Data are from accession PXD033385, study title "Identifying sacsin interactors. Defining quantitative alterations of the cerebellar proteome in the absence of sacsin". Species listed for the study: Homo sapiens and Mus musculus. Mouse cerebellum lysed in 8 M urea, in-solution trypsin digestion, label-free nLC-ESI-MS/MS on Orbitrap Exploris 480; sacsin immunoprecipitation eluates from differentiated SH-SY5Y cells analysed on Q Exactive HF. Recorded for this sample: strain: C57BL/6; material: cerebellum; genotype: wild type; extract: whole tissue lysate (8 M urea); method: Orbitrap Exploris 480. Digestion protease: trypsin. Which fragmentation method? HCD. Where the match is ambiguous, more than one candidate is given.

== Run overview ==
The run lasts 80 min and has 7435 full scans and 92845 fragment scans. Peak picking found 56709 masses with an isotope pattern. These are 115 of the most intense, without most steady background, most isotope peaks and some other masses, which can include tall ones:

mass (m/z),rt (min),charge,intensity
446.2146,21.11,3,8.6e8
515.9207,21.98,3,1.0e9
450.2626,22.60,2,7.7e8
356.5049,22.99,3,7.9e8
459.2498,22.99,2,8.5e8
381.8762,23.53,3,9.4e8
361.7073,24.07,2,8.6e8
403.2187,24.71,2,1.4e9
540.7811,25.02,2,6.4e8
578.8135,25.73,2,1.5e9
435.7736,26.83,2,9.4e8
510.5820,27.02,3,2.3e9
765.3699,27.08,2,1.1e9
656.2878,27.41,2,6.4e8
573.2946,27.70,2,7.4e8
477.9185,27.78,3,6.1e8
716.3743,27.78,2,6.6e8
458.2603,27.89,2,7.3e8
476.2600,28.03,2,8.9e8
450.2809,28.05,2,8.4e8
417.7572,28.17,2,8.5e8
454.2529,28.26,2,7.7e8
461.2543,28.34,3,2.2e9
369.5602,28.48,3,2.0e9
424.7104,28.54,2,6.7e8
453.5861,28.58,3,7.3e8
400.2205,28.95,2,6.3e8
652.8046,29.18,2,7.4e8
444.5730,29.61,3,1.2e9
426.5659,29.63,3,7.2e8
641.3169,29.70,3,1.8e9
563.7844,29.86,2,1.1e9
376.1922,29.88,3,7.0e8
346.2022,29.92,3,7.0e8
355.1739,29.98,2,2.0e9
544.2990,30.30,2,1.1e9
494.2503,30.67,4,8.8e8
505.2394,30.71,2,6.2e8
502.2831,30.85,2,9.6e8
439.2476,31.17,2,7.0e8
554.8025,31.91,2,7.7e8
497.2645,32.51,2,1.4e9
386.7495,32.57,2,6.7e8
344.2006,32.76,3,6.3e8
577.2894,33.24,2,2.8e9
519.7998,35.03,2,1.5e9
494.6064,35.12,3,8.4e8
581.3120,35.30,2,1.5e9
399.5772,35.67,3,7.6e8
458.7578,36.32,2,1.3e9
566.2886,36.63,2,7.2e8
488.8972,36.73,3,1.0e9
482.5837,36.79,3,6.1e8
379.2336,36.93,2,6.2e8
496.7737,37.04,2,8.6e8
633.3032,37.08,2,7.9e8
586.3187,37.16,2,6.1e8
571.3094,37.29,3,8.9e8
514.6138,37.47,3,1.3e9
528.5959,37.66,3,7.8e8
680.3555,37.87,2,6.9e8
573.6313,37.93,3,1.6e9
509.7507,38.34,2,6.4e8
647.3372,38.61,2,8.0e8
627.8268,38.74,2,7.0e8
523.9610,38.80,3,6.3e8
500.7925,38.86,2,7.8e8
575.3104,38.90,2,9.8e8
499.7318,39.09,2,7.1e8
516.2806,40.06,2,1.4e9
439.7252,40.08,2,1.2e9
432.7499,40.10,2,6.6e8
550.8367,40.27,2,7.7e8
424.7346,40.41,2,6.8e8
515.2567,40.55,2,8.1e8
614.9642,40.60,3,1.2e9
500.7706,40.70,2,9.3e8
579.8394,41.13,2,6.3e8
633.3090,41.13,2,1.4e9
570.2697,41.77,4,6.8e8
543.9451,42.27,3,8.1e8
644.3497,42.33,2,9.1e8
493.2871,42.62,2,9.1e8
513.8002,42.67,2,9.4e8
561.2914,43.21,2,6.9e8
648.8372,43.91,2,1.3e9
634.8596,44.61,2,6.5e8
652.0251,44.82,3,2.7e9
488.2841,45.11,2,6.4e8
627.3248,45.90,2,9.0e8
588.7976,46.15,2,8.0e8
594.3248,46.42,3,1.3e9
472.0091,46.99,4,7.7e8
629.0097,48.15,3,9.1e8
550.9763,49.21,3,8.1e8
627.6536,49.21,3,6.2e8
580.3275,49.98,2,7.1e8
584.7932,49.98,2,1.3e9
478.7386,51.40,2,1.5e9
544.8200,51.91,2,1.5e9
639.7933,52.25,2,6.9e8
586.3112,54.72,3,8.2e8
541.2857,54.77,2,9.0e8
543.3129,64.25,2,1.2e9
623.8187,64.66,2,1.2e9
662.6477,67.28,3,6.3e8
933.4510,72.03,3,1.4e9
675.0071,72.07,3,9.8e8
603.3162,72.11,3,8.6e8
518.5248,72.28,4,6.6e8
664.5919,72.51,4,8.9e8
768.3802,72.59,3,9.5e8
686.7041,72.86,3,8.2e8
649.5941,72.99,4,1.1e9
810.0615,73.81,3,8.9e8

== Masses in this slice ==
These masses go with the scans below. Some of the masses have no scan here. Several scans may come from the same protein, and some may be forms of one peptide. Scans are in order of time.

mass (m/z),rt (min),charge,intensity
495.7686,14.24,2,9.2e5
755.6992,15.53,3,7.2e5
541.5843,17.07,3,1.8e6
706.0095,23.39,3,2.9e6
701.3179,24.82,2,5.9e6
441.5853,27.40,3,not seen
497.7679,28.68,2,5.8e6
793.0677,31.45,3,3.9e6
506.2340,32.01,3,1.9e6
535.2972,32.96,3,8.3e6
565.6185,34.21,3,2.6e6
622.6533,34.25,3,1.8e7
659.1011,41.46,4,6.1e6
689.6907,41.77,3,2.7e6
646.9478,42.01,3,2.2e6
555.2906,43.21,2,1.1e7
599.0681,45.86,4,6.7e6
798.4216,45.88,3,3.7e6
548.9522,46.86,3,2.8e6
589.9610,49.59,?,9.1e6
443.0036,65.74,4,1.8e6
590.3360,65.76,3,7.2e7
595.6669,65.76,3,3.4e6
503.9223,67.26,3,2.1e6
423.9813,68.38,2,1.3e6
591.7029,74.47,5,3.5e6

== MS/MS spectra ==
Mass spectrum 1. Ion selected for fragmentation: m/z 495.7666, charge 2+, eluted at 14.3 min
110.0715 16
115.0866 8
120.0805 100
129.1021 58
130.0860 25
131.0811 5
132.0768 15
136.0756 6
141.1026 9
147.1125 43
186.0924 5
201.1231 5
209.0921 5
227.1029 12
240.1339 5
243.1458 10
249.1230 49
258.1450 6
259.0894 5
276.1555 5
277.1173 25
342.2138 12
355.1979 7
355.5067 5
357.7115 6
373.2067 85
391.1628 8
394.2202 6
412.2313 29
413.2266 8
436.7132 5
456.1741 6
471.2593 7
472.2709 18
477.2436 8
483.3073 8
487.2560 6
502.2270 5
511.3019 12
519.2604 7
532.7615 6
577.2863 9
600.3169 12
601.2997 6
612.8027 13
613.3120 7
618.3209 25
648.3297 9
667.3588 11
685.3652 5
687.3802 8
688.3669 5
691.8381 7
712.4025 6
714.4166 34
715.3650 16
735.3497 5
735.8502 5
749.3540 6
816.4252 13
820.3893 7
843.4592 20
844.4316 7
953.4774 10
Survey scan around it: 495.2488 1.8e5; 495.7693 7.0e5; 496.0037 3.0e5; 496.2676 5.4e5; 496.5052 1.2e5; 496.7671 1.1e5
Assigned peaks: 120.0805 -> imm(F) | 129.1021 -> y1-H2O | 130.0860 -> y1-NH3 | 147.1125 -> y1 | 209.0921 -> internal PE-H2O | 227.1029 -> internal PE | 243.1458 -> internal NK | 249.1230 -> a2 | 258.1450 -> y2-H2O | 276.1555 -> y2 | 277.1173 -> b2 | 342.2138 -> internal NKV | 355.1979 -> y3-H2O | 357.7115 -> y6^2+ | 373.2067 -> y3 | 391.1628 -> b3 | 413.2266 -> y7-H2O^2+ | 471.2593 -> internal ENKV | 472.2709 -> y4 | 487.2560 -> p-NH3^2+ | 502.2270 -> b4-NH3 | 519.2604 -> b4 | 600.3169 -> b5-H2O | 601.2997 -> b5-NH3 | 618.3209 -> b5 | 687.3802 -> a6 | 714.4166 -> y6 | 715.3650 -> b6 | 816.4252 -> a7 | 843.4592 -> y7 | 844.4316 -> b7
Best hit: FENKVPEK
Confidence: 99%

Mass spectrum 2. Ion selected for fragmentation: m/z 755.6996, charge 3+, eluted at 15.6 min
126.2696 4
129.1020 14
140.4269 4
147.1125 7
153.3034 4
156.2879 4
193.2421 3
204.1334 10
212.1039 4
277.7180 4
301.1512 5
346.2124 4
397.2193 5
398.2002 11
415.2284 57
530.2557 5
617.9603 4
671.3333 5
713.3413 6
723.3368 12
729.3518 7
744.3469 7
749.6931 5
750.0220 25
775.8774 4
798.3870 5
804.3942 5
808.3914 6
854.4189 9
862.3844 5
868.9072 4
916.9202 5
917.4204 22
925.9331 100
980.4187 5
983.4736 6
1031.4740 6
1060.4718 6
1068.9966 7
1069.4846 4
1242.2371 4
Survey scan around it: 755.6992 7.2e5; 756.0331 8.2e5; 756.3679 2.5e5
Assigned peaks: 129.1020 -> y1-H2O | 147.1125 -> y1 | 204.1334 -> y2 | 212.1039 -> internal PN | 301.1512 -> b3 | 397.2193 -> y4-H2O | 398.2002 -> y4-NH3 | 415.2284 -> y4 | 530.2557 -> y5 | 671.3333 -> b6 | 729.3518 -> y13^2+ | 749.6931 -> p-H2O^3+ | 750.0220 -> p-NH3^3+ | 808.3914 -> b7 | 854.4189 -> y15^2+ | 916.9202 -> b16-H2O^2+ | 917.4204 -> b16-NH3^2+ | 925.9331 -> b16^2+ | 1031.4740 -> b18^2+ | 1068.9966 -> y19^2+
Best hit: KGDQELHGDQTRIQEDPNGK
Confidence: 90%

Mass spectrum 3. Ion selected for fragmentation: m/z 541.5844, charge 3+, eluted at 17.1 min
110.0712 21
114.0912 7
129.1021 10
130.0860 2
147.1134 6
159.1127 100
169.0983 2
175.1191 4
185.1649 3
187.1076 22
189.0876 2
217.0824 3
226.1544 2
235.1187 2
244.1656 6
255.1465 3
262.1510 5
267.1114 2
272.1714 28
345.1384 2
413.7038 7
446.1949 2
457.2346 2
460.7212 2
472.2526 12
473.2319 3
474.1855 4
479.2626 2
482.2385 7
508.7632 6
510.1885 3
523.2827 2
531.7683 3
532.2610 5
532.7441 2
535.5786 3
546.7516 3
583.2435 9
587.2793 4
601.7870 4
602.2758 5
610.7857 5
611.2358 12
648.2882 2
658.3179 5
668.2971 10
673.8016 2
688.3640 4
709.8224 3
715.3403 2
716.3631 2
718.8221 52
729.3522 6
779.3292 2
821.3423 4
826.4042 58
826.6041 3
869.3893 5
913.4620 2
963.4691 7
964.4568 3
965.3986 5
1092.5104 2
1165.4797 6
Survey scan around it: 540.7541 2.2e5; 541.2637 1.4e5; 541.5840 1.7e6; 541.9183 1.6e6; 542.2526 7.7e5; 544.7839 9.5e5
Assigned peaks: 110.0712 -> imm(H) | 159.1127 -> a2 | 169.0983 -> b2-H2O | 175.1191 -> y1 | 187.1076 -> b2 | 189.0876 -> internal TD-CO | 217.0824 -> internal TD | 235.1187 -> internal HP | 255.1465 -> y2-NH3 | 272.1714 -> y2 | 345.1384 -> internal TDQ | 413.7038 -> y8^2+ | 472.2526 -> y4 | 473.2319 -> y9-H2O^2+ | 474.1855 -> internal TDQE | 482.2385 -> y9^2+ | 535.5786 -> p-H2O^3+ | 546.7516 -> y10^2+ | 587.2793 -> y5 | 601.7870 -> y11-H2O^2+ | 602.2758 -> y11-NH3^2+ | 610.7857 -> y11^2+ | 658.3179 -> y6 | 668.2971 -> y12^2+ | 709.8224 -> y13-H2O^2+ | 718.8221 -> y13^2+ | 729.3522 -> y7 | 779.3292 -> b7-H2O | 826.4042 -> y8 | 963.4691 -> y9 | 1092.5104 -> y10
Best hit: SVTDQEHPAADAEPR
Confidence: 99%

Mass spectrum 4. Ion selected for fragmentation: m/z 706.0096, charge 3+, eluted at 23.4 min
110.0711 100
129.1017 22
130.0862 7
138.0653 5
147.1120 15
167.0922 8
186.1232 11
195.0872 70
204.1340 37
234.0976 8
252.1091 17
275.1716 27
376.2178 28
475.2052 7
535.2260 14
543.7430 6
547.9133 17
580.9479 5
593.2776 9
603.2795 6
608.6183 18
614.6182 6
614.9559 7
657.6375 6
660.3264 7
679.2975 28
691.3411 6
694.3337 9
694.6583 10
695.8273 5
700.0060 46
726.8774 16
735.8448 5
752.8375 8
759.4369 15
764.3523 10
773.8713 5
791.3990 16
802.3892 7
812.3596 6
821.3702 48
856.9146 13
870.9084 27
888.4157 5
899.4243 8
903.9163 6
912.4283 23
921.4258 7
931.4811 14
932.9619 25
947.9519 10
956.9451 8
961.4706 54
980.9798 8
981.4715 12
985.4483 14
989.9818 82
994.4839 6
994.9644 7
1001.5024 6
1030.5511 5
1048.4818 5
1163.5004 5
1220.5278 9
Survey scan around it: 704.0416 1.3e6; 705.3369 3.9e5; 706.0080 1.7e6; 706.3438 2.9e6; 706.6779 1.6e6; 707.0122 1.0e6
Assigned peaks: 110.0711 -> imm(H) | 129.1017 -> y1-H2O | 130.0862 -> y1-NH3 | 147.1120 -> y1 | 167.0922 -> a2 | 186.1232 -> y2-H2O | 195.0872 -> b2 | 204.1340 -> y2 | 234.0976 -> b3-H2O | 252.1091 -> b3 | 275.1716 -> y3 | 376.2178 -> y4 | 475.2052 -> b9^2+ | 535.2260 -> b6 | 543.7430 -> b10^2+ | 593.2776 -> b11^2+ | 660.3264 -> y20^3+ | 679.2975 -> b13^2+ | 700.0060 -> p-H2O^3+ | 726.8774 -> y14^2+ | 735.8448 -> b14^2+ | 759.4369 -> y8 | 764.3523 -> b15^2+ | 791.3990 -> y15^2+ | 812.3596 -> b16-H2O^2+ | 821.3702 -> b16^2+ | 870.9084 -> b17^2+ | 912.4283 -> b18-H2O^2+ | 921.4258 -> b18^2+ | 931.4811 -> y10 | 932.9619 -> y18^2+ | 947.9519 -> b19-H2O^2+ | 956.9451 -> b19^2+ | 961.4706 -> y19^2+ | 980.9798 -> y20-H2O^2+ | 981.4715 -> y20-NH3^2+ | 985.4483 -> b20^2+ | 989.9818 -> y20^2+ | 1030.5511 -> y11
Best hit: HGGPADEERHVGDLGNVTAGK
Confidence: 99%

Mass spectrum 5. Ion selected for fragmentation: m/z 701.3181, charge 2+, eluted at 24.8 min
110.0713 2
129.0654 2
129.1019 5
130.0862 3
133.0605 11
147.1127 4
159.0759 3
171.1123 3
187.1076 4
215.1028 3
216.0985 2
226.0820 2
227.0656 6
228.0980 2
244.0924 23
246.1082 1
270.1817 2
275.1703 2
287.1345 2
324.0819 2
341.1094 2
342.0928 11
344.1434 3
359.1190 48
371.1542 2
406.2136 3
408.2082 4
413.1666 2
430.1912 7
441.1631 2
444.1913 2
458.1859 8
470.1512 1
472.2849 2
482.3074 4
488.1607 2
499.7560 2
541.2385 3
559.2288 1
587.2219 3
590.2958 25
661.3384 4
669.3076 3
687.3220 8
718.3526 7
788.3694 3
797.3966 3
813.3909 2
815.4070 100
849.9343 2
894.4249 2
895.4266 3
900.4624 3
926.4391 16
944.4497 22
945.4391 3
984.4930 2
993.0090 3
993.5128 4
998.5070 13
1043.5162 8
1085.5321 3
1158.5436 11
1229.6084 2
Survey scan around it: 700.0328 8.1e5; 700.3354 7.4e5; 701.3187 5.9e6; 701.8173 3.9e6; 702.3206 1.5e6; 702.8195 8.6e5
Assigned peaks: 129.0654 -> internal GA | 129.1019 -> y1-H2O | 130.0862 -> y1-NH3 | 147.1127 -> y1 | 187.1076 -> internal DV-CO | 215.1028 -> internal DV | 216.0985 -> a2 | 226.0820 -> b2-H2O | 227.0656 -> b2-NH3 | 244.0924 -> b2 | 275.1703 -> y3 | 341.1094 -> b3-H2O | 342.0928 -> b3-NH3 | 344.1434 -> internal DVE | 359.1190 -> b3 | 406.2136 -> y4 | 408.2082 -> y9^2+ | 430.1912 -> a4 | 441.1631 -> b4-NH3 | 444.1913 -> internal PSMGA | 458.1859 -> b4 | 590.2958 -> y6 | 661.3384 -> y7 | 718.3526 -> y8 | 797.3966 -> y9-H2O | 815.4070 -> y9 | 926.4391 -> y10-H2O | 944.4497 -> y10 | 1043.5162 -> y11 | 1158.5436 -> y12
Best hit: DQDVEPGAPSMGAK
Confidence: 99%

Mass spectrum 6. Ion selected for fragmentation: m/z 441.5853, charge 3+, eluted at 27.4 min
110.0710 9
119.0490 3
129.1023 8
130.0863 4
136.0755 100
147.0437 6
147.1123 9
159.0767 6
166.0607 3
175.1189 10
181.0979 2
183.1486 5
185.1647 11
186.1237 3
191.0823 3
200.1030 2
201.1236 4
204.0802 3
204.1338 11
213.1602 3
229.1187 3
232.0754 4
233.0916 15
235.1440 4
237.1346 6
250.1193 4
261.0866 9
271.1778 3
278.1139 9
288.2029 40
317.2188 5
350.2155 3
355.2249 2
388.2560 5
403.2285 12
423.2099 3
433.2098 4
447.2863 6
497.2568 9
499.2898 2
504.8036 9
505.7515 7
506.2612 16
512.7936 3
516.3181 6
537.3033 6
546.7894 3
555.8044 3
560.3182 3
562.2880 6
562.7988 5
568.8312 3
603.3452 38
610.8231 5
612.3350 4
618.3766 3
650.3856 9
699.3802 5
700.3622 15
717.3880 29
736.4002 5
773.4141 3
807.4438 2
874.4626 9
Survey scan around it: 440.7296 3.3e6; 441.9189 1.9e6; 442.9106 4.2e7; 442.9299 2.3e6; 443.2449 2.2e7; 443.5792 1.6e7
Assigned peaks: 110.0710 -> imm(H) | 129.1023 -> y1-H2O | 130.0863 -> y1-NH3 | 147.1123 -> y1 | 185.1647 -> a2 | 186.1237 -> y2-H2O | 204.1338 -> y2 | 213.1602 -> b2 | 317.2188 -> y3 | 388.2560 -> y4 | 497.2568 -> y10-H2O^2+ | 499.2898 -> y5-NH3 | 506.2612 -> y10^2+ | 516.3181 -> y5 | 546.7894 -> y11-H2O^2+ | 555.8044 -> y11^2+ | 560.3182 -> b11^2+ | 603.3452 -> y12-H2O^2+ | 612.3350 -> y12^2+ | 736.4002 -> b7 | 773.4141 -> y8 | 807.4438 -> b8 | 874.4626 -> y9
Best hit: VLVHTDAAQALGK
Confidence: 99%

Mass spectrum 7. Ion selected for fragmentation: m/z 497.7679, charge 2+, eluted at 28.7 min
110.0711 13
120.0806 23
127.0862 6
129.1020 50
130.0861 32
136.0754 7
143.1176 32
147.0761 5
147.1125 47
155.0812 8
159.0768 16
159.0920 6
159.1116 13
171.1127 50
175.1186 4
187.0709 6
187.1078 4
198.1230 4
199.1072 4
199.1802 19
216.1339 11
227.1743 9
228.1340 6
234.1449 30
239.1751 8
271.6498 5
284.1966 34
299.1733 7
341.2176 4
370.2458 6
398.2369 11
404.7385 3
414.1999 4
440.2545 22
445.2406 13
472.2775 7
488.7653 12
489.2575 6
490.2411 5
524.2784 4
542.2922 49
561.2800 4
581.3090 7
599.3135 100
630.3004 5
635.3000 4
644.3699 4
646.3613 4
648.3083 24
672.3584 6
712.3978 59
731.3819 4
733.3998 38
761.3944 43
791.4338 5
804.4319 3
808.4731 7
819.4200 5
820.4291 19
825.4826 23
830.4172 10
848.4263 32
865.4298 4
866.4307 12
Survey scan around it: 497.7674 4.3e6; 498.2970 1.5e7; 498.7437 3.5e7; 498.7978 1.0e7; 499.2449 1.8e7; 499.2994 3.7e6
Assigned peaks: 120.0806 -> imm(F) | 129.1020 -> y1-H2O | 130.0861 -> y1-NH3 | 147.1125 -> y1 | 159.0768 -> a2 | 187.0709 -> b2 | 216.1339 -> y2-H2O | 234.1449 -> y2 | 404.7385 -> y7^2+ | 440.2545 -> y8^2+ | 488.7653 -> p-H2O^2+ | 489.2575 -> p-NH3^2+ | 490.2411 -> b4 | 561.2800 -> b5 | 630.3004 -> b6-H2O | 644.3699 -> y6-NH3 | 648.3083 -> b6 | 733.3998 -> a7 | 761.3944 -> b7 | 791.4338 -> y7-NH3 | 808.4731 -> y7 | 820.4291 -> a8 | 830.4172 -> b8-H2O | 848.4263 -> b8
Best hit: DAFRASLSK
Confidence: 99%

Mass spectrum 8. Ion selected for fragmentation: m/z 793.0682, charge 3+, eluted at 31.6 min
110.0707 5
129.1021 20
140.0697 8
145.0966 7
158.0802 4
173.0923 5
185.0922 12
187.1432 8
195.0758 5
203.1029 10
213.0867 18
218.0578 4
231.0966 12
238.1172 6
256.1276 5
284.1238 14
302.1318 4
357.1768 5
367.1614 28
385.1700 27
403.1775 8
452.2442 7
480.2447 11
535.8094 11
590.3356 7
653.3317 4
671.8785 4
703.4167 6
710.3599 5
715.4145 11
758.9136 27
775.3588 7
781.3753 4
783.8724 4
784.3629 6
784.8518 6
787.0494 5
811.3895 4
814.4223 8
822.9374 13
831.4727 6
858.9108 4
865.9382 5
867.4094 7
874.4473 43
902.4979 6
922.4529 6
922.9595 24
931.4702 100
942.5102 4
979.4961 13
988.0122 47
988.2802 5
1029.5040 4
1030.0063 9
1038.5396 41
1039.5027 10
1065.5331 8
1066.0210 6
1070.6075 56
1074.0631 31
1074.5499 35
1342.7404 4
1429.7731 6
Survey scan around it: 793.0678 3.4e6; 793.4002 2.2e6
Assigned peaks: 129.1021 -> y1-H2O | 145.0966 -> internal TA-CO | 173.0923 -> internal TA | 203.1029 -> a2 | 213.0867 -> b2-H2O | 218.0578 -> internal NC | 231.0966 -> b2 | 284.1238 -> b3-H2O | 302.1318 -> b3 | 385.1700 -> b4-H2O | 403.1775 -> b4 | 535.8094 -> y9^2+ | 590.3356 -> y4 | 671.8785 -> y12^2+ | 703.4167 -> y5 | 758.9136 -> y14^2+ | 787.0494 -> p-H2O^3+ | 814.4223 -> y15-NH3^2+ | 822.9374 -> y15^2+ | 831.4727 -> y6 | 865.9382 -> y16-NH3^2+ | 874.4473 -> y16^2+ | 902.4979 -> y7 | 922.4529 -> y17-H2O^2+ | 922.9595 -> y17-NH3^2+ | 931.4702 -> y17^2+ | 979.4961 -> y18-NH3^2+ | 988.0122 -> y18^2+ | 1029.5040 -> b20-NH3^2+ | 1030.0063 -> y19-NH3^2+ | 1038.5396 -> y19^2+ | 1065.5331 -> y20-NH3^2+ | 1070.6075 -> y9 | 1074.0631 -> y20^2+ | 1342.7404 -> y12 | 1429.7731 -> y13
Best hit: ETATLNCQSSGSKPAAQLTWRK
Confidence: 99%

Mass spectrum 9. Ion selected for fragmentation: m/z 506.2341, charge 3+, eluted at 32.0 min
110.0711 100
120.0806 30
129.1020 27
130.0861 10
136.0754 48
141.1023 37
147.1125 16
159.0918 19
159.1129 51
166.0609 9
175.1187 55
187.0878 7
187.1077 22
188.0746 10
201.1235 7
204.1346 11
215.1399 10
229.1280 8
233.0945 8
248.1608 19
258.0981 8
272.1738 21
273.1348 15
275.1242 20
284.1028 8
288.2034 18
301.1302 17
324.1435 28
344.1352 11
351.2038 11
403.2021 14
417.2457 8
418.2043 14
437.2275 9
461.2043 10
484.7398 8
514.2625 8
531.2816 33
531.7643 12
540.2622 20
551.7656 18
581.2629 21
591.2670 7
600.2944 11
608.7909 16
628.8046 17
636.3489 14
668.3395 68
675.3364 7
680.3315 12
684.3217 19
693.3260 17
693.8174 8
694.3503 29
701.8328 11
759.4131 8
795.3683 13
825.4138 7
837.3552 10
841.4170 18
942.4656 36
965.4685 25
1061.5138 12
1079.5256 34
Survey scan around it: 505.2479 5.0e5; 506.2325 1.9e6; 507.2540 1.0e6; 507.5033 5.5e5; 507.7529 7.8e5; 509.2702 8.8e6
Assigned peaks: 110.0711 -> imm(H) | 136.0754 -> imm(Y) | 175.1187 -> y1 | 233.0945 -> a2 | 418.2043 -> y3 | 551.7656 -> y9^2+ | 581.2629 -> y4 | 600.2944 -> y10^2+ | 628.8046 -> y11^2+ | 680.3315 -> y5 | 684.3217 -> y12-H2O^2+ | 693.3260 -> y12^2+ | 795.3683 -> y6 | 837.3552 -> b8 | 965.4685 -> y8
Best hit: MEGPHGLDVYNER
Confidence: 99%

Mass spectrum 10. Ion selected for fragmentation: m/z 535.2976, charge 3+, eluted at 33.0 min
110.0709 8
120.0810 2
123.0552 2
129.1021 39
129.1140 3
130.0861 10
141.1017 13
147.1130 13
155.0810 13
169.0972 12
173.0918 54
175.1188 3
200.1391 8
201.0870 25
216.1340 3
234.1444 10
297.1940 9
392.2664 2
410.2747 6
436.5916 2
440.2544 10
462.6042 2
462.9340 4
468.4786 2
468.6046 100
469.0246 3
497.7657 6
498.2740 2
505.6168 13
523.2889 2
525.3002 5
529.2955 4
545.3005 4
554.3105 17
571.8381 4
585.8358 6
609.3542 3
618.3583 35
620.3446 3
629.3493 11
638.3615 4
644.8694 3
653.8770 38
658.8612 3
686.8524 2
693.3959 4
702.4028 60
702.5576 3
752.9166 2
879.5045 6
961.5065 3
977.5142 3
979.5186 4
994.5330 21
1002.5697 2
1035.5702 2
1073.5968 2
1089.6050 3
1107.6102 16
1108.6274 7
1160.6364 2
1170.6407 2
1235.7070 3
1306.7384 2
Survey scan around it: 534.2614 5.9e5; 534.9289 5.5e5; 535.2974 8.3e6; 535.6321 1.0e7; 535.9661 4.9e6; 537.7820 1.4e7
Compared with scan 7, this peptide measures about 609.35 Da heavier. Shared peaks include that scan's y1, y2 and y8^2+.
Assigned peaks: 120.0810 -> imm(F) | 129.1021 -> y1-H2O | 129.1140 -> imm(R) | 130.0861 -> y1-NH3 | 141.1017 -> internal PA-CO | 147.1130 -> y1 | 169.0972 -> internal PA | 173.0918 -> a2 | 200.1391 -> internal AK | 201.0870 -> b2 | 216.1340 -> y2-H2O | 234.1444 -> y2 | 297.1940 -> internal PAK | 410.2747 -> internal PAKI | 440.2544 -> y8^2+ | 468.6046 -> y13^3+ | 497.7657 -> y9^2+ | 525.3002 -> internal PAKID | 529.2955 -> p-H2O^3+ | 545.3005 -> y10-H2O^2+ | 554.3105 -> y10^2+ | 609.3542 -> y11-H2O^2+ | 618.3583 -> y11^2+ | 644.8694 -> y12-H2O^2+ | 653.8770 -> y12^2+ | 693.3959 -> y13-H2O^2+ | 702.4028 -> y13^2+ | 879.5045 -> y8 | 994.5330 -> y9 | 1089.6050 -> y10-H2O | 1107.6102 -> y10 | 1235.7070 -> y11 | 1306.7384 -> y12
Best hit: AEPAKIDAFRASLSK
Confidence: 99%

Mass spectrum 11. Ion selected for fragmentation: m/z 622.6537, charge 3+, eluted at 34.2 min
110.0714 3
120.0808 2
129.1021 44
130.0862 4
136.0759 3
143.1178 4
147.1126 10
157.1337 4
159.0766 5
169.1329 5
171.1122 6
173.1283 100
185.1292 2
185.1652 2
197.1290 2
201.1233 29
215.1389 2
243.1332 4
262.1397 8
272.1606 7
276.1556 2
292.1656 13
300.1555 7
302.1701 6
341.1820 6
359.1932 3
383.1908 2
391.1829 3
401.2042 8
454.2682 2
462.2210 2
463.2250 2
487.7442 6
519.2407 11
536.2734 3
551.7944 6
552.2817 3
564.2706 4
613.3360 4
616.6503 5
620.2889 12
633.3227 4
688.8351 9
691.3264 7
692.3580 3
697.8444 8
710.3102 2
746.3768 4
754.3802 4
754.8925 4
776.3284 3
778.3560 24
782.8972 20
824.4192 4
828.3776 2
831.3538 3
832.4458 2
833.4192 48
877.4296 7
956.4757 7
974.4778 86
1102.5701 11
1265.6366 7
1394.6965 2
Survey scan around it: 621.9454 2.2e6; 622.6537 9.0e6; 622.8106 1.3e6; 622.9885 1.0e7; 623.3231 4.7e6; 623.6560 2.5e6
Assigned peaks: 129.1021 -> y1-H2O | 130.0862 -> y1-NH3 | 136.0759 -> imm(Y) | 143.1178 -> internal GI-CO | 147.1126 -> y1 | 159.0766 -> internal TG | 169.1329 -> internal PV-CO | 171.1122 -> internal GI | 173.1283 -> a2 | 197.1290 -> internal PV | 201.1233 -> b2 | 215.1389 -> internal LT | 243.1332 -> internal IE | 262.1397 -> y2 | 272.1606 -> internal LTG | 292.1656 -> internal YK | 300.1555 -> internal GIE | 302.1701 -> b3 | 341.1820 -> b4-H2O | 359.1932 -> b4 | 391.1829 -> y3 | 401.2042 -> internal TGIE | 454.2682 -> b5-H2O | 462.2210 -> y4 | 487.7442 -> y10^2+ | 519.2407 -> y5 | 551.7944 -> y11^2+ | 616.6503 -> p-H2O^3+ | 620.2889 -> y6 | 633.3227 -> y12^2+ | 688.8351 -> y13-H2O^2+ | 691.3264 -> y7 | 697.8444 -> y13^2+ | 746.3768 -> b7-H2O | 754.3802 -> y14^2+ | 778.3560 -> y8 | 782.8972 -> y15^2+ | 824.4192 -> y16-H2O^2+ | 833.4192 -> y16^2+ | 877.4296 -> y9 | 956.4757 -> y10-H2O | 974.4778 -> y10 | 1102.5701 -> y11 | 1265.6366 -> y12
Best hit: SLTGIEYKPVSATGAEDK
Confidence: 99%

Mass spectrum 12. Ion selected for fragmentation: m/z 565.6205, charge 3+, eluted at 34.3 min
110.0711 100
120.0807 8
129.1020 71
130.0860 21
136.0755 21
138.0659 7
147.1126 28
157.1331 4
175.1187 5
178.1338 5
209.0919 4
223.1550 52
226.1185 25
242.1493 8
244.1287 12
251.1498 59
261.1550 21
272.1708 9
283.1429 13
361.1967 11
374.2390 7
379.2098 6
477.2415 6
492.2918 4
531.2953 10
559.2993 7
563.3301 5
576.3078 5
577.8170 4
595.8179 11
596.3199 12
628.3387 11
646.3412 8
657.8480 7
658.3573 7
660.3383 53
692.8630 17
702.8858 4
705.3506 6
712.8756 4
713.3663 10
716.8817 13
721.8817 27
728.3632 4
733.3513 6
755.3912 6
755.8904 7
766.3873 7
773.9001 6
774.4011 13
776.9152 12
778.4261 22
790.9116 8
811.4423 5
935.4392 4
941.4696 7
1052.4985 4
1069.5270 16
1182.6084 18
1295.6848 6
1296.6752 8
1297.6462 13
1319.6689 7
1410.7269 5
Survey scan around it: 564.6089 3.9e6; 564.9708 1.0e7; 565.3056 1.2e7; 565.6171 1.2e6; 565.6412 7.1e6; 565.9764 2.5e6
Assigned peaks: 120.0807 -> imm(F) | 136.0755 -> imm(Y) | 175.1187 -> y1 | 272.1708 -> y2 | 283.1429 -> a2 | 577.8170 -> y11^2+ | 628.3387 -> y6 | 692.8630 -> y13^2+ | 766.3873 -> y14^2+
Best hit: YFETSVSRPGLGEPR
Confidence: 90%

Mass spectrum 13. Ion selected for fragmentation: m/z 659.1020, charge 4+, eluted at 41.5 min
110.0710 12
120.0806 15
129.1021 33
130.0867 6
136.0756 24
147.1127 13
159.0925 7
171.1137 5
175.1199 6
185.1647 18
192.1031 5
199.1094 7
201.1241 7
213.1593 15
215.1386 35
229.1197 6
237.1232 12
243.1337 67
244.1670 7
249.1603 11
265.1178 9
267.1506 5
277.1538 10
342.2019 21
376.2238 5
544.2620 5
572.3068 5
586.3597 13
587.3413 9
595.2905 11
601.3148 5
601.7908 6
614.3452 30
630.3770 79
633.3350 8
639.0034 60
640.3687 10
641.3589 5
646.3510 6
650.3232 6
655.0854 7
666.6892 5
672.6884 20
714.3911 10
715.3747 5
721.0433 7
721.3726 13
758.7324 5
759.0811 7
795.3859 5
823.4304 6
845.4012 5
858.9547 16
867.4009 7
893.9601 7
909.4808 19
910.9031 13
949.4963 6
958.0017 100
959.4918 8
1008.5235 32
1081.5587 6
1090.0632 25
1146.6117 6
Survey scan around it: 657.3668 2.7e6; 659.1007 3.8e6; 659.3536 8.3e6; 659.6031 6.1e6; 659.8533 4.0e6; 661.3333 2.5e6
Assigned peaks: 110.0710 -> imm(H) | 129.1021 -> y1-H2O | 130.0867 -> y1-NH3 | 136.0756 -> imm(Y) | 147.1127 -> y1 | 171.1137 -> internal TP-CO | 185.1647 -> internal VL-CO | 199.1094 -> internal TP | 201.1241 -> internal EV-CO | 213.1593 -> internal VL | 215.1386 -> a2 | 229.1197 -> internal EV | 237.1232 -> internal YT-CO | 243.1337 -> b2 | 249.1603 -> internal LY-CO | 265.1178 -> internal YT | 277.1538 -> internal LY | 342.2019 -> b3 | 376.2238 -> internal VLY | 639.0034 -> y17^3+ | 672.6884 -> y18^3+ | 714.3911 -> y6 | 823.4304 -> y14^2+ | 858.9547 -> y15^2+ | 909.4808 -> y16^2+ | 949.4963 -> y17-NH3^2+ | 958.0017 -> y17^2+ | 1008.5235 -> y18^2+ | 1081.5587 -> y19-NH3^2+ | 1090.0632 -> y19^2+ | 1146.6117 -> y20^2+
Best hit: IEVLYTPTAMIRPEPAHPREGQK
Confidence: 90%

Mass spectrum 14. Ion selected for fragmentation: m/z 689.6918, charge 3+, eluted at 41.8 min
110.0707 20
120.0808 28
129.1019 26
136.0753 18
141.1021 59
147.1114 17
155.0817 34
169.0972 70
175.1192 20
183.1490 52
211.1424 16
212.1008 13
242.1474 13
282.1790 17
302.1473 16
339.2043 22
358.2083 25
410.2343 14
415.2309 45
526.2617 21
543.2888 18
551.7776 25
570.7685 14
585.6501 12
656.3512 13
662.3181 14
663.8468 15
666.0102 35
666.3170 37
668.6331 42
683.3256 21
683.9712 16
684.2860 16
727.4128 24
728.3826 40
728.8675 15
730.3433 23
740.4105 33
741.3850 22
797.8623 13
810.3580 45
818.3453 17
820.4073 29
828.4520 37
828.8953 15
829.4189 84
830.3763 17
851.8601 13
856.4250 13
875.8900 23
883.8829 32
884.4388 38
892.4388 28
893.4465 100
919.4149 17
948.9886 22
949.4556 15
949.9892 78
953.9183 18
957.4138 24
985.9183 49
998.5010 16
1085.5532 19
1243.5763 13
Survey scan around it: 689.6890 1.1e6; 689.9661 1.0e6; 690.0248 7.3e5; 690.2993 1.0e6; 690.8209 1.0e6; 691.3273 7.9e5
Assigned peaks: 129.1019 -> y1-H2O | 141.1021 -> a2 | 147.1114 -> y1 | 155.0817 -> internal GP | 169.0972 -> b2 | 183.1490 -> internal PI-CO | 211.1424 -> internal PI | 212.1008 -> internal GPG | 242.1474 -> internal IQ | 282.1790 -> b3 | 339.2043 -> internal PIQ | 358.2083 -> y4 | 410.2343 -> b4 | 415.2309 -> y5 | 526.2617 -> y6-NH3 | 543.2888 -> y6 | 570.7685 -> b9^2+ | 662.3181 -> b11-NH3^2+ | 663.8468 -> y13^2+ | 666.0102 -> y18^3+ | 727.4128 -> y8 | 728.3826 -> y14^2+ | 820.4073 -> y15-H2O^2+ | 828.4520 -> y9 | 829.4189 -> y15^2+ | 884.4388 -> y16-H2O^2+ | 893.4465 -> y16^2+ | 949.9892 -> y17^2+ | 998.5010 -> y18^2+
Best hit: APIQW(ox)EERNVTAIQGPGGK
Confidence: 90%

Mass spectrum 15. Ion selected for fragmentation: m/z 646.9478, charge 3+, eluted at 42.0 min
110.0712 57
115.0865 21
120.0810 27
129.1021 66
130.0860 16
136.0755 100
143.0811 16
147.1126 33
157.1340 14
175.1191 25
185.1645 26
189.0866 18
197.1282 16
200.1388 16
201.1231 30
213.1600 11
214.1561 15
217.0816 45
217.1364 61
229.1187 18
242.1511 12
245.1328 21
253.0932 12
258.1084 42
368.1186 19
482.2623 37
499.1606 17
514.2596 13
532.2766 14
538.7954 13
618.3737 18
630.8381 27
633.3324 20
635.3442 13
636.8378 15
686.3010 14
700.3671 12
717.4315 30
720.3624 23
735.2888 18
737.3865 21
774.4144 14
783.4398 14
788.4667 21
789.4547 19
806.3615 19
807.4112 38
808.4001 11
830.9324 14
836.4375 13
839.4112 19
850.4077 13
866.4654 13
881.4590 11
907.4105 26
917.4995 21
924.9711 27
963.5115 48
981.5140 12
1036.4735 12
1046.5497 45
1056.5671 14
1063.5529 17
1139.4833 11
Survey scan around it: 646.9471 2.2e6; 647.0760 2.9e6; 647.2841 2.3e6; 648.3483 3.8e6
Assigned peaks: 110.0712 -> imm(H) | 115.0865 -> a2 | 136.0755 -> imm(Y) | 143.0811 -> b2 | 175.1191 -> y1 | 258.1084 -> b3 | 514.2596 -> y4 | 735.2888 -> y12^2+ | 806.3615 -> y6 | 907.4105 -> y7
Best hit: AADLVSENCETYEAHMR
Confidence: 90%

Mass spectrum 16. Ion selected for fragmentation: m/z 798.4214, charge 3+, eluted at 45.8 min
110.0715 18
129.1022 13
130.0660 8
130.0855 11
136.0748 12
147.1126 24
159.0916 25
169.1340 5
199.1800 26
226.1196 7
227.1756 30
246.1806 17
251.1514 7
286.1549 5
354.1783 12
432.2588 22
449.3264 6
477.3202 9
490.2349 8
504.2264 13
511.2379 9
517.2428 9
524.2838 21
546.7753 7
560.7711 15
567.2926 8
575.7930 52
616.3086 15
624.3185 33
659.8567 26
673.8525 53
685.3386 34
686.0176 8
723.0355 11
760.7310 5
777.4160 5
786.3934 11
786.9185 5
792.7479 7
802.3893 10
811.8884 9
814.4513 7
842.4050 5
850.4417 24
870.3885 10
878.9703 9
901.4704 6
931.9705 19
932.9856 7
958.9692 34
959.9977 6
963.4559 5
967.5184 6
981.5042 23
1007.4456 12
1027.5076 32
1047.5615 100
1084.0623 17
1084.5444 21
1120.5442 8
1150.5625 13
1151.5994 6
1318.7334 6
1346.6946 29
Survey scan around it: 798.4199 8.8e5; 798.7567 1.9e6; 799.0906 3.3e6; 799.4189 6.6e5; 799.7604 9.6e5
Assigned peaks: 110.0715 -> imm(H) | 129.1022 -> y1-H2O | 130.0855 -> y1-NH3 | 136.0748 -> imm(Y) | 147.1126 -> y1 | 159.0916 -> imm(W) | 199.1800 -> a2 | 226.1196 -> internal PQ | 227.1756 -> b2 | 246.1806 -> y2 | 251.1514 -> internal LH | 286.1549 -> internal VW | 354.1783 -> internal PQQ | 432.2588 -> y3 | 449.3264 -> a4 | 477.3202 -> b4 | 517.2428 -> internal PQQY | 524.2838 -> y8^2+ | 575.7930 -> b10^2+ | 616.3086 -> internal PQQYV | 624.3185 -> b11^2+ | 673.8525 -> b12^2+ | 685.3386 -> y17^3+ | 723.0355 -> y18^3+ | 760.7310 -> y19^3+ | 777.4160 -> b14-H2O^2+ | 792.7479 -> p-NH3^3+ | 802.3893 -> internal PQQYVW | 814.4513 -> y14^2+ | 850.4417 -> b15^2+ | 878.9703 -> y15^2+ | 931.9705 -> b16^2+ | 958.9692 -> y16^2+ | 981.5042 -> b17^2+ | 1027.5076 -> y17^2+ | 1047.5615 -> y8 | 1084.0623 -> y18^2+ | 1150.5625 -> b10 | 1346.6946 -> b12
Best hit: LLLHC(cam)EGRGNPVPQQYVWVK
Confidence: 99%

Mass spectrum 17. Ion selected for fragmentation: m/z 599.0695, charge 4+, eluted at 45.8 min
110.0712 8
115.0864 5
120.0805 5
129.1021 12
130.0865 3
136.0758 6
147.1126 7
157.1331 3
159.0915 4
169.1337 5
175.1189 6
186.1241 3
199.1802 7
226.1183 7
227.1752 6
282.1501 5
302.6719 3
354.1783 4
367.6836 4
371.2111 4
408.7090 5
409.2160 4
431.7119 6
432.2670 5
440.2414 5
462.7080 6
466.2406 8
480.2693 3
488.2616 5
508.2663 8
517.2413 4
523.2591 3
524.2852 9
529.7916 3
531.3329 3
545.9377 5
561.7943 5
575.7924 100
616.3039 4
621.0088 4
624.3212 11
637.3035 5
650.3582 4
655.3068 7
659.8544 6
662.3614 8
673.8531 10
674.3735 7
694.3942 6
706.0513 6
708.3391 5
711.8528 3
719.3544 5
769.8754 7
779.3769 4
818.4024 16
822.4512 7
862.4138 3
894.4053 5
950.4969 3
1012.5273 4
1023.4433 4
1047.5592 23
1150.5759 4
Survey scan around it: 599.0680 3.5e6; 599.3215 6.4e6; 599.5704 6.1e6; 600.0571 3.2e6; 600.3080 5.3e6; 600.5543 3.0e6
The same neutral mass as scan 16, in a different charge state and at about the same time. Recurring here: that scan's b2, b10, b10^2+, b11^2+, b12^2+, y1, y8 and y8^2+.
Assigned peaks: 110.0712 -> imm(H) | 129.1021 -> y1-H2O | 130.0865 -> y1-NH3 | 136.0758 -> imm(Y) | 147.1126 -> y1 | 159.0915 -> imm(W) | 199.1802 -> a2 | 226.1183 -> internal PQ | 227.1752 -> b2 | 354.1783 -> internal PQQ | 517.2413 -> internal PQQY | 524.2852 -> y8^2+ | 531.3329 -> y4 | 575.7924 -> b10^2+ | 624.3212 -> b11^2+ | 673.8531 -> b12^2+ | 694.3942 -> y5 | 822.4512 -> y6 | 1047.5592 -> y8 | 1150.5759 -> b10
Best hit: LLLHC(cam)EGRGNPVPQQYVWVK
Confidence: 99%

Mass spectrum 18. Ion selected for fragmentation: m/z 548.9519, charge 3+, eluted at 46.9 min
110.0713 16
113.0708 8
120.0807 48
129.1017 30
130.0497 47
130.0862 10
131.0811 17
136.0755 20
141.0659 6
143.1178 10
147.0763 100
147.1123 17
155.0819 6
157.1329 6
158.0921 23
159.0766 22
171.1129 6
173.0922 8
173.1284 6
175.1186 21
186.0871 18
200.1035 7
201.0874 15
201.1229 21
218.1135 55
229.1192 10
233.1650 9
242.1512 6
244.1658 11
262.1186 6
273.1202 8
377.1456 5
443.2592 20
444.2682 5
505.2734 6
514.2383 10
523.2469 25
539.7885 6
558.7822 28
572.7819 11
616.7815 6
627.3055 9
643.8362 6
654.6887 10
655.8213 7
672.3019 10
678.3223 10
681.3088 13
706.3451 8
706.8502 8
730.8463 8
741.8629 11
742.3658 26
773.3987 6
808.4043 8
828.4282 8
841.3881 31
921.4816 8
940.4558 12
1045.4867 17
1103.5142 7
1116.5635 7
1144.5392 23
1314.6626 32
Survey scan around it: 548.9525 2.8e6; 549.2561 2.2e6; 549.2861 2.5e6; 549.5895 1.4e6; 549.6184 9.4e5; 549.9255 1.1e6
Assigned peaks: 130.0497 -> y1-NH3 | 131.0811 -> a2 | 141.0659 -> b2-H2O | 147.0763 -> y1 | 159.0766 -> b2 | 200.1035 -> y2-H2O | 201.0874 -> y2-NH3 | 218.1135 -> y2 | 242.1512 -> internal GIA | 273.1202 -> b3 | 514.2383 -> b11-H2O^2+ | 523.2469 -> b11^2+ | 572.7819 -> b12^2+ | 828.4282 -> b9 | 1045.4867 -> b11 | 1314.6626 -> b14
Best hit: TGNAGSRLAC(cam)GVIGIAQ
Confidence: 99%
Probable co-eluting peptide: NAVEEYVYEMRDK (3+), giving 147.1123 -> y1 | 186.0871 -> b2 | 678.3223 -> y5 | 841.3881 -> y6 | 940.4558 -> y7 | 1103.5142 -> y8

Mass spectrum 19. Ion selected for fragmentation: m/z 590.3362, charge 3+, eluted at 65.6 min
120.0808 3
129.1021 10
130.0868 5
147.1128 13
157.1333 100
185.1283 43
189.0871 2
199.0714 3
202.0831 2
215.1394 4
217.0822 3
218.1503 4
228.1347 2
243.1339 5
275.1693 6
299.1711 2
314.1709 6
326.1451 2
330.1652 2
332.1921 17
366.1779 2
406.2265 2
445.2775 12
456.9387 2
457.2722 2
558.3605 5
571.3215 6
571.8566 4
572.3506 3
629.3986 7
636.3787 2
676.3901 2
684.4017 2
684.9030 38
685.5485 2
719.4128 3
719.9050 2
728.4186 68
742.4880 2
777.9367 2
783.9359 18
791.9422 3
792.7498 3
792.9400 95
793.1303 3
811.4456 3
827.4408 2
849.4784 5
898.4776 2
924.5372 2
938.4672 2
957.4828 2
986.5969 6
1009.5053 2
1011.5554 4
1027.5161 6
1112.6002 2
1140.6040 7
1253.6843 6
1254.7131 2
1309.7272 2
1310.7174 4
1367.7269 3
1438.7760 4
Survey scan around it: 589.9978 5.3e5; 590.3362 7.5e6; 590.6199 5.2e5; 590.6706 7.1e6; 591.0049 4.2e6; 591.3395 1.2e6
Assigned peaks: 120.0808 -> imm(F) | 129.1021 -> y1-H2O | 130.0868 -> y1-NH3 | 147.1128 -> y1 | 157.1333 -> a2 | 185.1283 -> b2 | 189.0871 -> internal ES-CO | 199.0714 -> internal ES-H2O | 215.1394 -> internal LE-CO | 217.0822 -> internal ES | 218.1503 -> y2 | 228.1347 -> internal LGG | 243.1339 -> internal LE | 275.1693 -> y3 | 299.1711 -> internal LGGA | 314.1709 -> b3 | 330.1652 -> internal LES | 332.1921 -> y4 | 445.2775 -> y5 | 558.3605 -> y6 | 571.8566 -> y11^2+ | 629.3986 -> y7 | 636.3787 -> y12^2+ | 676.3901 -> y13-NH3^2+ | 684.9030 -> y13^2+ | 719.4128 -> b13^2+ | 719.9050 -> y14-NH3^2+ | 728.4186 -> y14^2+ | 742.4880 -> y8 | 783.9359 -> y15-H2O^2+ | 792.9400 -> y15^2+ | 849.4784 -> y16^2+ | 986.5969 -> y10 | 1009.5053 -> b9-H2O | 1027.5161 -> b9 | 1140.6040 -> b10 | 1254.7131 -> y12-NH3
Best hit: ALESPERPFLAILGGAK
Confidence: 99%

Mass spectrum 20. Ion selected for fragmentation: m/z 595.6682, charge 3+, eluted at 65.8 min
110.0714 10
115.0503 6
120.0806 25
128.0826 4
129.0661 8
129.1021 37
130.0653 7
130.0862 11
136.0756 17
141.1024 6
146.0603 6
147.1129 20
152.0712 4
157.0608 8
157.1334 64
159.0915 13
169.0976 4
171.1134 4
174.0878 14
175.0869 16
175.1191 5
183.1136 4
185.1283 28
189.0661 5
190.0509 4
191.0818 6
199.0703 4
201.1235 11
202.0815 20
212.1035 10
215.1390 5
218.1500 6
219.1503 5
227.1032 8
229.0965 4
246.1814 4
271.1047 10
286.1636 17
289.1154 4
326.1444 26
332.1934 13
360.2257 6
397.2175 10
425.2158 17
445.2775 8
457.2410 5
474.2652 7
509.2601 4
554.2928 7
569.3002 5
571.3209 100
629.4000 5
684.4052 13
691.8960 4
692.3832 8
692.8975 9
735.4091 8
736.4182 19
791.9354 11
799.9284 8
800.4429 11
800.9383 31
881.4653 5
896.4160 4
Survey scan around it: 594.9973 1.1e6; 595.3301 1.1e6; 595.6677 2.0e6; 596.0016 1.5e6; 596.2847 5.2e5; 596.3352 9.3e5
Assigned peaks: 120.0806 -> imm(F) | 129.1021 -> y1-H2O | 130.0862 -> y1-NH3 | 147.1129 -> y1 | 157.1334 -> a2 | 185.1283 -> b2 | 201.1235 -> y2-NH3 | 218.1500 -> y2 | 332.1934 -> y4 | 445.2775 -> y5 | 629.4000 -> y7 | 692.8975 -> y13^2+ | 736.4182 -> y14^2+ | 791.9354 -> y15-H2O^2+ | 800.9383 -> y15^2+
Best hit: ALESPERP(ox)FLAILGGAK
Confidence: 35%
Close rivals: ALESP(ox)ERPFLAILGGAK (35%)

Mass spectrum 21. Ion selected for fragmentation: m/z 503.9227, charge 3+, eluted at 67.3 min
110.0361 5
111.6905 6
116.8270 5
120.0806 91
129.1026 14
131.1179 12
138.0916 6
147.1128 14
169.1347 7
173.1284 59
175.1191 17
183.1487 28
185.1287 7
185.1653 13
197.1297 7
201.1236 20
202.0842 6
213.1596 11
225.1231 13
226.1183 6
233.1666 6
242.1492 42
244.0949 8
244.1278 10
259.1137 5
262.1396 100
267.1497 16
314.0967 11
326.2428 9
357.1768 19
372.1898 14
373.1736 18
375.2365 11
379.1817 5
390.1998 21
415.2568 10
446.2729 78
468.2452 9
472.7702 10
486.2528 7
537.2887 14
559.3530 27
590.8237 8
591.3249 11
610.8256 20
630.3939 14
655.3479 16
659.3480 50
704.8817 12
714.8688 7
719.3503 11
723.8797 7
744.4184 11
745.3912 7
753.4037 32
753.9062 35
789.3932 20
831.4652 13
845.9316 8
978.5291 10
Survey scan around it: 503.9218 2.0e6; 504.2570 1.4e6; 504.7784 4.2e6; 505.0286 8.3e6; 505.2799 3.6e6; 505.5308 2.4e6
Assigned peaks: 120.0806 -> imm(F) | 173.1284 -> a2 | 175.1191 -> y1 | 201.1236 -> b2 | 375.2365 -> y3 | 446.2729 -> y4 | 559.3530 -> y5 | 630.3939 -> y6 | 831.4652 -> y8 | 978.5291 -> y9
Best hit: SIDSEFSNAIASIR
Confidence: 99%

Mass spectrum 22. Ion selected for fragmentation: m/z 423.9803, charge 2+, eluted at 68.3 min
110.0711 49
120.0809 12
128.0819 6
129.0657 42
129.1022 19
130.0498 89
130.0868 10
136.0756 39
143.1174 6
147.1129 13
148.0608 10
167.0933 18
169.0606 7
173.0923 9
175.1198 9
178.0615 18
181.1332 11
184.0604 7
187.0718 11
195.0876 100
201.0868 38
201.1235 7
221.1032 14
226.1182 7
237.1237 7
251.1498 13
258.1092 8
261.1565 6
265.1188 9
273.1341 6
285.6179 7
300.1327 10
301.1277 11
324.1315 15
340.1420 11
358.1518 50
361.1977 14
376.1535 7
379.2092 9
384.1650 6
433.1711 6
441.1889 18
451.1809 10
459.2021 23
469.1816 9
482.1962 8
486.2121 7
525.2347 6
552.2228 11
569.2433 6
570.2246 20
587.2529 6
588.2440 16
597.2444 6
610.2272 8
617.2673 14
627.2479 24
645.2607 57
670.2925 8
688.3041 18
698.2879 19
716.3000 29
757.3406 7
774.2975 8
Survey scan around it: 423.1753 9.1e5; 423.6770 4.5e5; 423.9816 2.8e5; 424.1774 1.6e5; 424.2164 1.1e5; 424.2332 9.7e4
Assigned peaks: no assignments
Best hit: unknown

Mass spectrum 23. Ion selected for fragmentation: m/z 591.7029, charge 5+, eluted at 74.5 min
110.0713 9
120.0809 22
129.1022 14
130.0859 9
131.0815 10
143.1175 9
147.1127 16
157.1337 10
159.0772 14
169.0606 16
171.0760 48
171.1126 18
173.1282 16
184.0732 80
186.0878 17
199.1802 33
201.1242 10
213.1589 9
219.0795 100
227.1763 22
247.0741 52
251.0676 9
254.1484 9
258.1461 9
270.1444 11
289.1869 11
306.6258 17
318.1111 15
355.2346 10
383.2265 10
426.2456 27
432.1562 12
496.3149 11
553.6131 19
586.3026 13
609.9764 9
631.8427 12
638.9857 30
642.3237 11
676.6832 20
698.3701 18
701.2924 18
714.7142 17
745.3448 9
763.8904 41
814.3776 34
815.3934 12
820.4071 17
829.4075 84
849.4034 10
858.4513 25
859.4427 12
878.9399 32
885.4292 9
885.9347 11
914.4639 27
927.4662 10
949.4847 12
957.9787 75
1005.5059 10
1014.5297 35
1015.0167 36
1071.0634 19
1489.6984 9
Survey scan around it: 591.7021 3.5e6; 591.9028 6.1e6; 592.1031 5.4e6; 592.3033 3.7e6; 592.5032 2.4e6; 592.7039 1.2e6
Assigned peaks: 110.0713 -> imm(H) | 120.0809 -> imm(F) | 129.1022 -> y1-H2O | 130.0859 -> y1-NH3 | 131.0815 -> internal SA-CO | 143.1175 -> internal AV-CO | 147.1127 -> y1 | 159.0772 -> internal SA | 171.1126 -> internal AV | 186.0878 -> internal AN | 199.1802 -> internal LL-CO | 201.1242 -> y2-NH3 | 219.0795 -> a2 | 227.1763 -> internal LL | 247.0741 -> b2 | 258.1461 -> internal SAV | 270.1444 -> internal PTA | 289.1869 -> y3 | 318.1111 -> b3 | 383.2265 -> internal PTAL | 426.2456 -> y4 | 432.1562 -> b4 | 496.3149 -> internal PTALL | 586.3026 -> y15^3+ | 609.9764 -> y16^3+ | 638.9857 -> y17^3+ | 676.6832 -> y18^3+ | 698.3701 -> y12^2+ | 701.2924 -> b7 | 763.8904 -> y13^2+ | 814.3776 -> b8 | 820.4071 -> y14-H2O^2+ | 829.4075 -> y14^2+ | 858.4513 -> y8 | 878.9399 -> y15^2+ | 914.4639 -> y16^2+ | 927.4662 -> b9 | 957.9787 -> y17^2+ | 1005.5059 -> y18-H2O^2+ | 1014.5297 -> y18^2+ | 1071.0634 -> y19^2+
Best hit: DMANPTALLLSAVMMLRHMGLFDHAAK
Confidence: 99%

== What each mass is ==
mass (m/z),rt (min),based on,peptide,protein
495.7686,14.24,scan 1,FENKVPEK,Cox7a2
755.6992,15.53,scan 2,KGDQELHGDQTRIQEDPNGK,Cadm3
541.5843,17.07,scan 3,SVTDQEHPAADAEPR,Dner
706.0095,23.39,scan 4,HGGPADEERHVGDLGNVTAGK,Sod1
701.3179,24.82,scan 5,DQDVEPGAPSMGAK,Eprs1
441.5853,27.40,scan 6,VLVHTDAAQALGK,Scly
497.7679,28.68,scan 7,DAFRASLSK,Pgk1
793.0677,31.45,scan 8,ETATLNCQSSGSKPAAQLTWRK,Cadm3
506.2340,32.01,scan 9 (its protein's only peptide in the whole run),MEGPHGLDVYNER,Mtus2 (rests on one peptide)
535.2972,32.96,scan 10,AEPAKIDAFRASLSK,Pgk1
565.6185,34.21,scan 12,YFETSVSRPGLGEPR,H2-Q10
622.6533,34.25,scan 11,SLTGIEYKPVSATGAEDK,Eprs1
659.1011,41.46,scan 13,IEVLYTPTAMIRPEPAHPREGQK,Cadm3
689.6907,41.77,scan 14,APIQW(ox)EERNVTAIQGPGGK,Idh3a
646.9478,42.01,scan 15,AADLVSENCETYEAHMR,Scly
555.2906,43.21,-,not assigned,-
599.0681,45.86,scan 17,LLLHC(cam)EGRGNPVPQQYVWVK,Cadm3
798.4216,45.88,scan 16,LLLHC(cam)EGRGNPVPQQYVWVK,Cadm3
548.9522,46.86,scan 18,TGNAGSRLAC(cam)GVIGIAQ,Sod1
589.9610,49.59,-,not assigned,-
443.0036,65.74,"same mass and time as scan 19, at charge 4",ALESPERPFLAILGGAK,Pgk1
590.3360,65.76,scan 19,ALESPERPFLAILGGAK,Pgk1
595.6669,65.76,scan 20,ALESPERP(ox)FLAILGGAK (only a guess),"Pgk1, if the peptide is right"
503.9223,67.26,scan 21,SIDSEFSNAIASIR,Dner
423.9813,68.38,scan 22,not assigned,-
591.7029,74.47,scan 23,DMANPTALLLSAVMMLRHMGLFDHAAK,Idh3a

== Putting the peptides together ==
- Scans 2, 8, 13, 16 and 17: 4 peptides of Cell adhesion molecule 3 (Cadm3, Q99N28). These scans cover residues 144-184 and 225-267 of its 396 residues.
- Scans 3 and 21: 2 peptides of Delta and Notch-like epidermal growth factor-related receptor (Dner, Q8JZM4). These scans cover residues 63-77 and 685-698 of its 737 residues.
- Scans 4 and 18: 2 peptides of Superoxide dismutase [Cu-Zn] (Sod1, P08228). These scans cover residues 72-92 and 138-154 of its 154 residues.
- Scans 5 and 11: 2 peptides of Bifunctional glutamate/proline--tRNA ligase (Eprs1, Q8CGC7). These scans cover residues 944-961 and 1464-1477 of its 1512 residues.
- Scans 6 and 15: 2 peptides of Selenocysteine lyase (Scly, Q9JLI6). These scans cover residues 216-228 and 296-312 of its 432 residues.
- Scans 7, 10 and 19: 3 peptides of Phosphoglycerate kinase 1 (Pgk1, P09411). These scans cover residues 142-156 and 200-216 of its 417 residues. Scan 20 may belong here too.
- Scans 14 and 23: 2 peptides of Isocitrate dehydrogenase [NAD] subunit alpha, mitochondrial (Idh3a, Q9D6R2). These scans cover residues 59-77 and 300-326 of its 366 residues.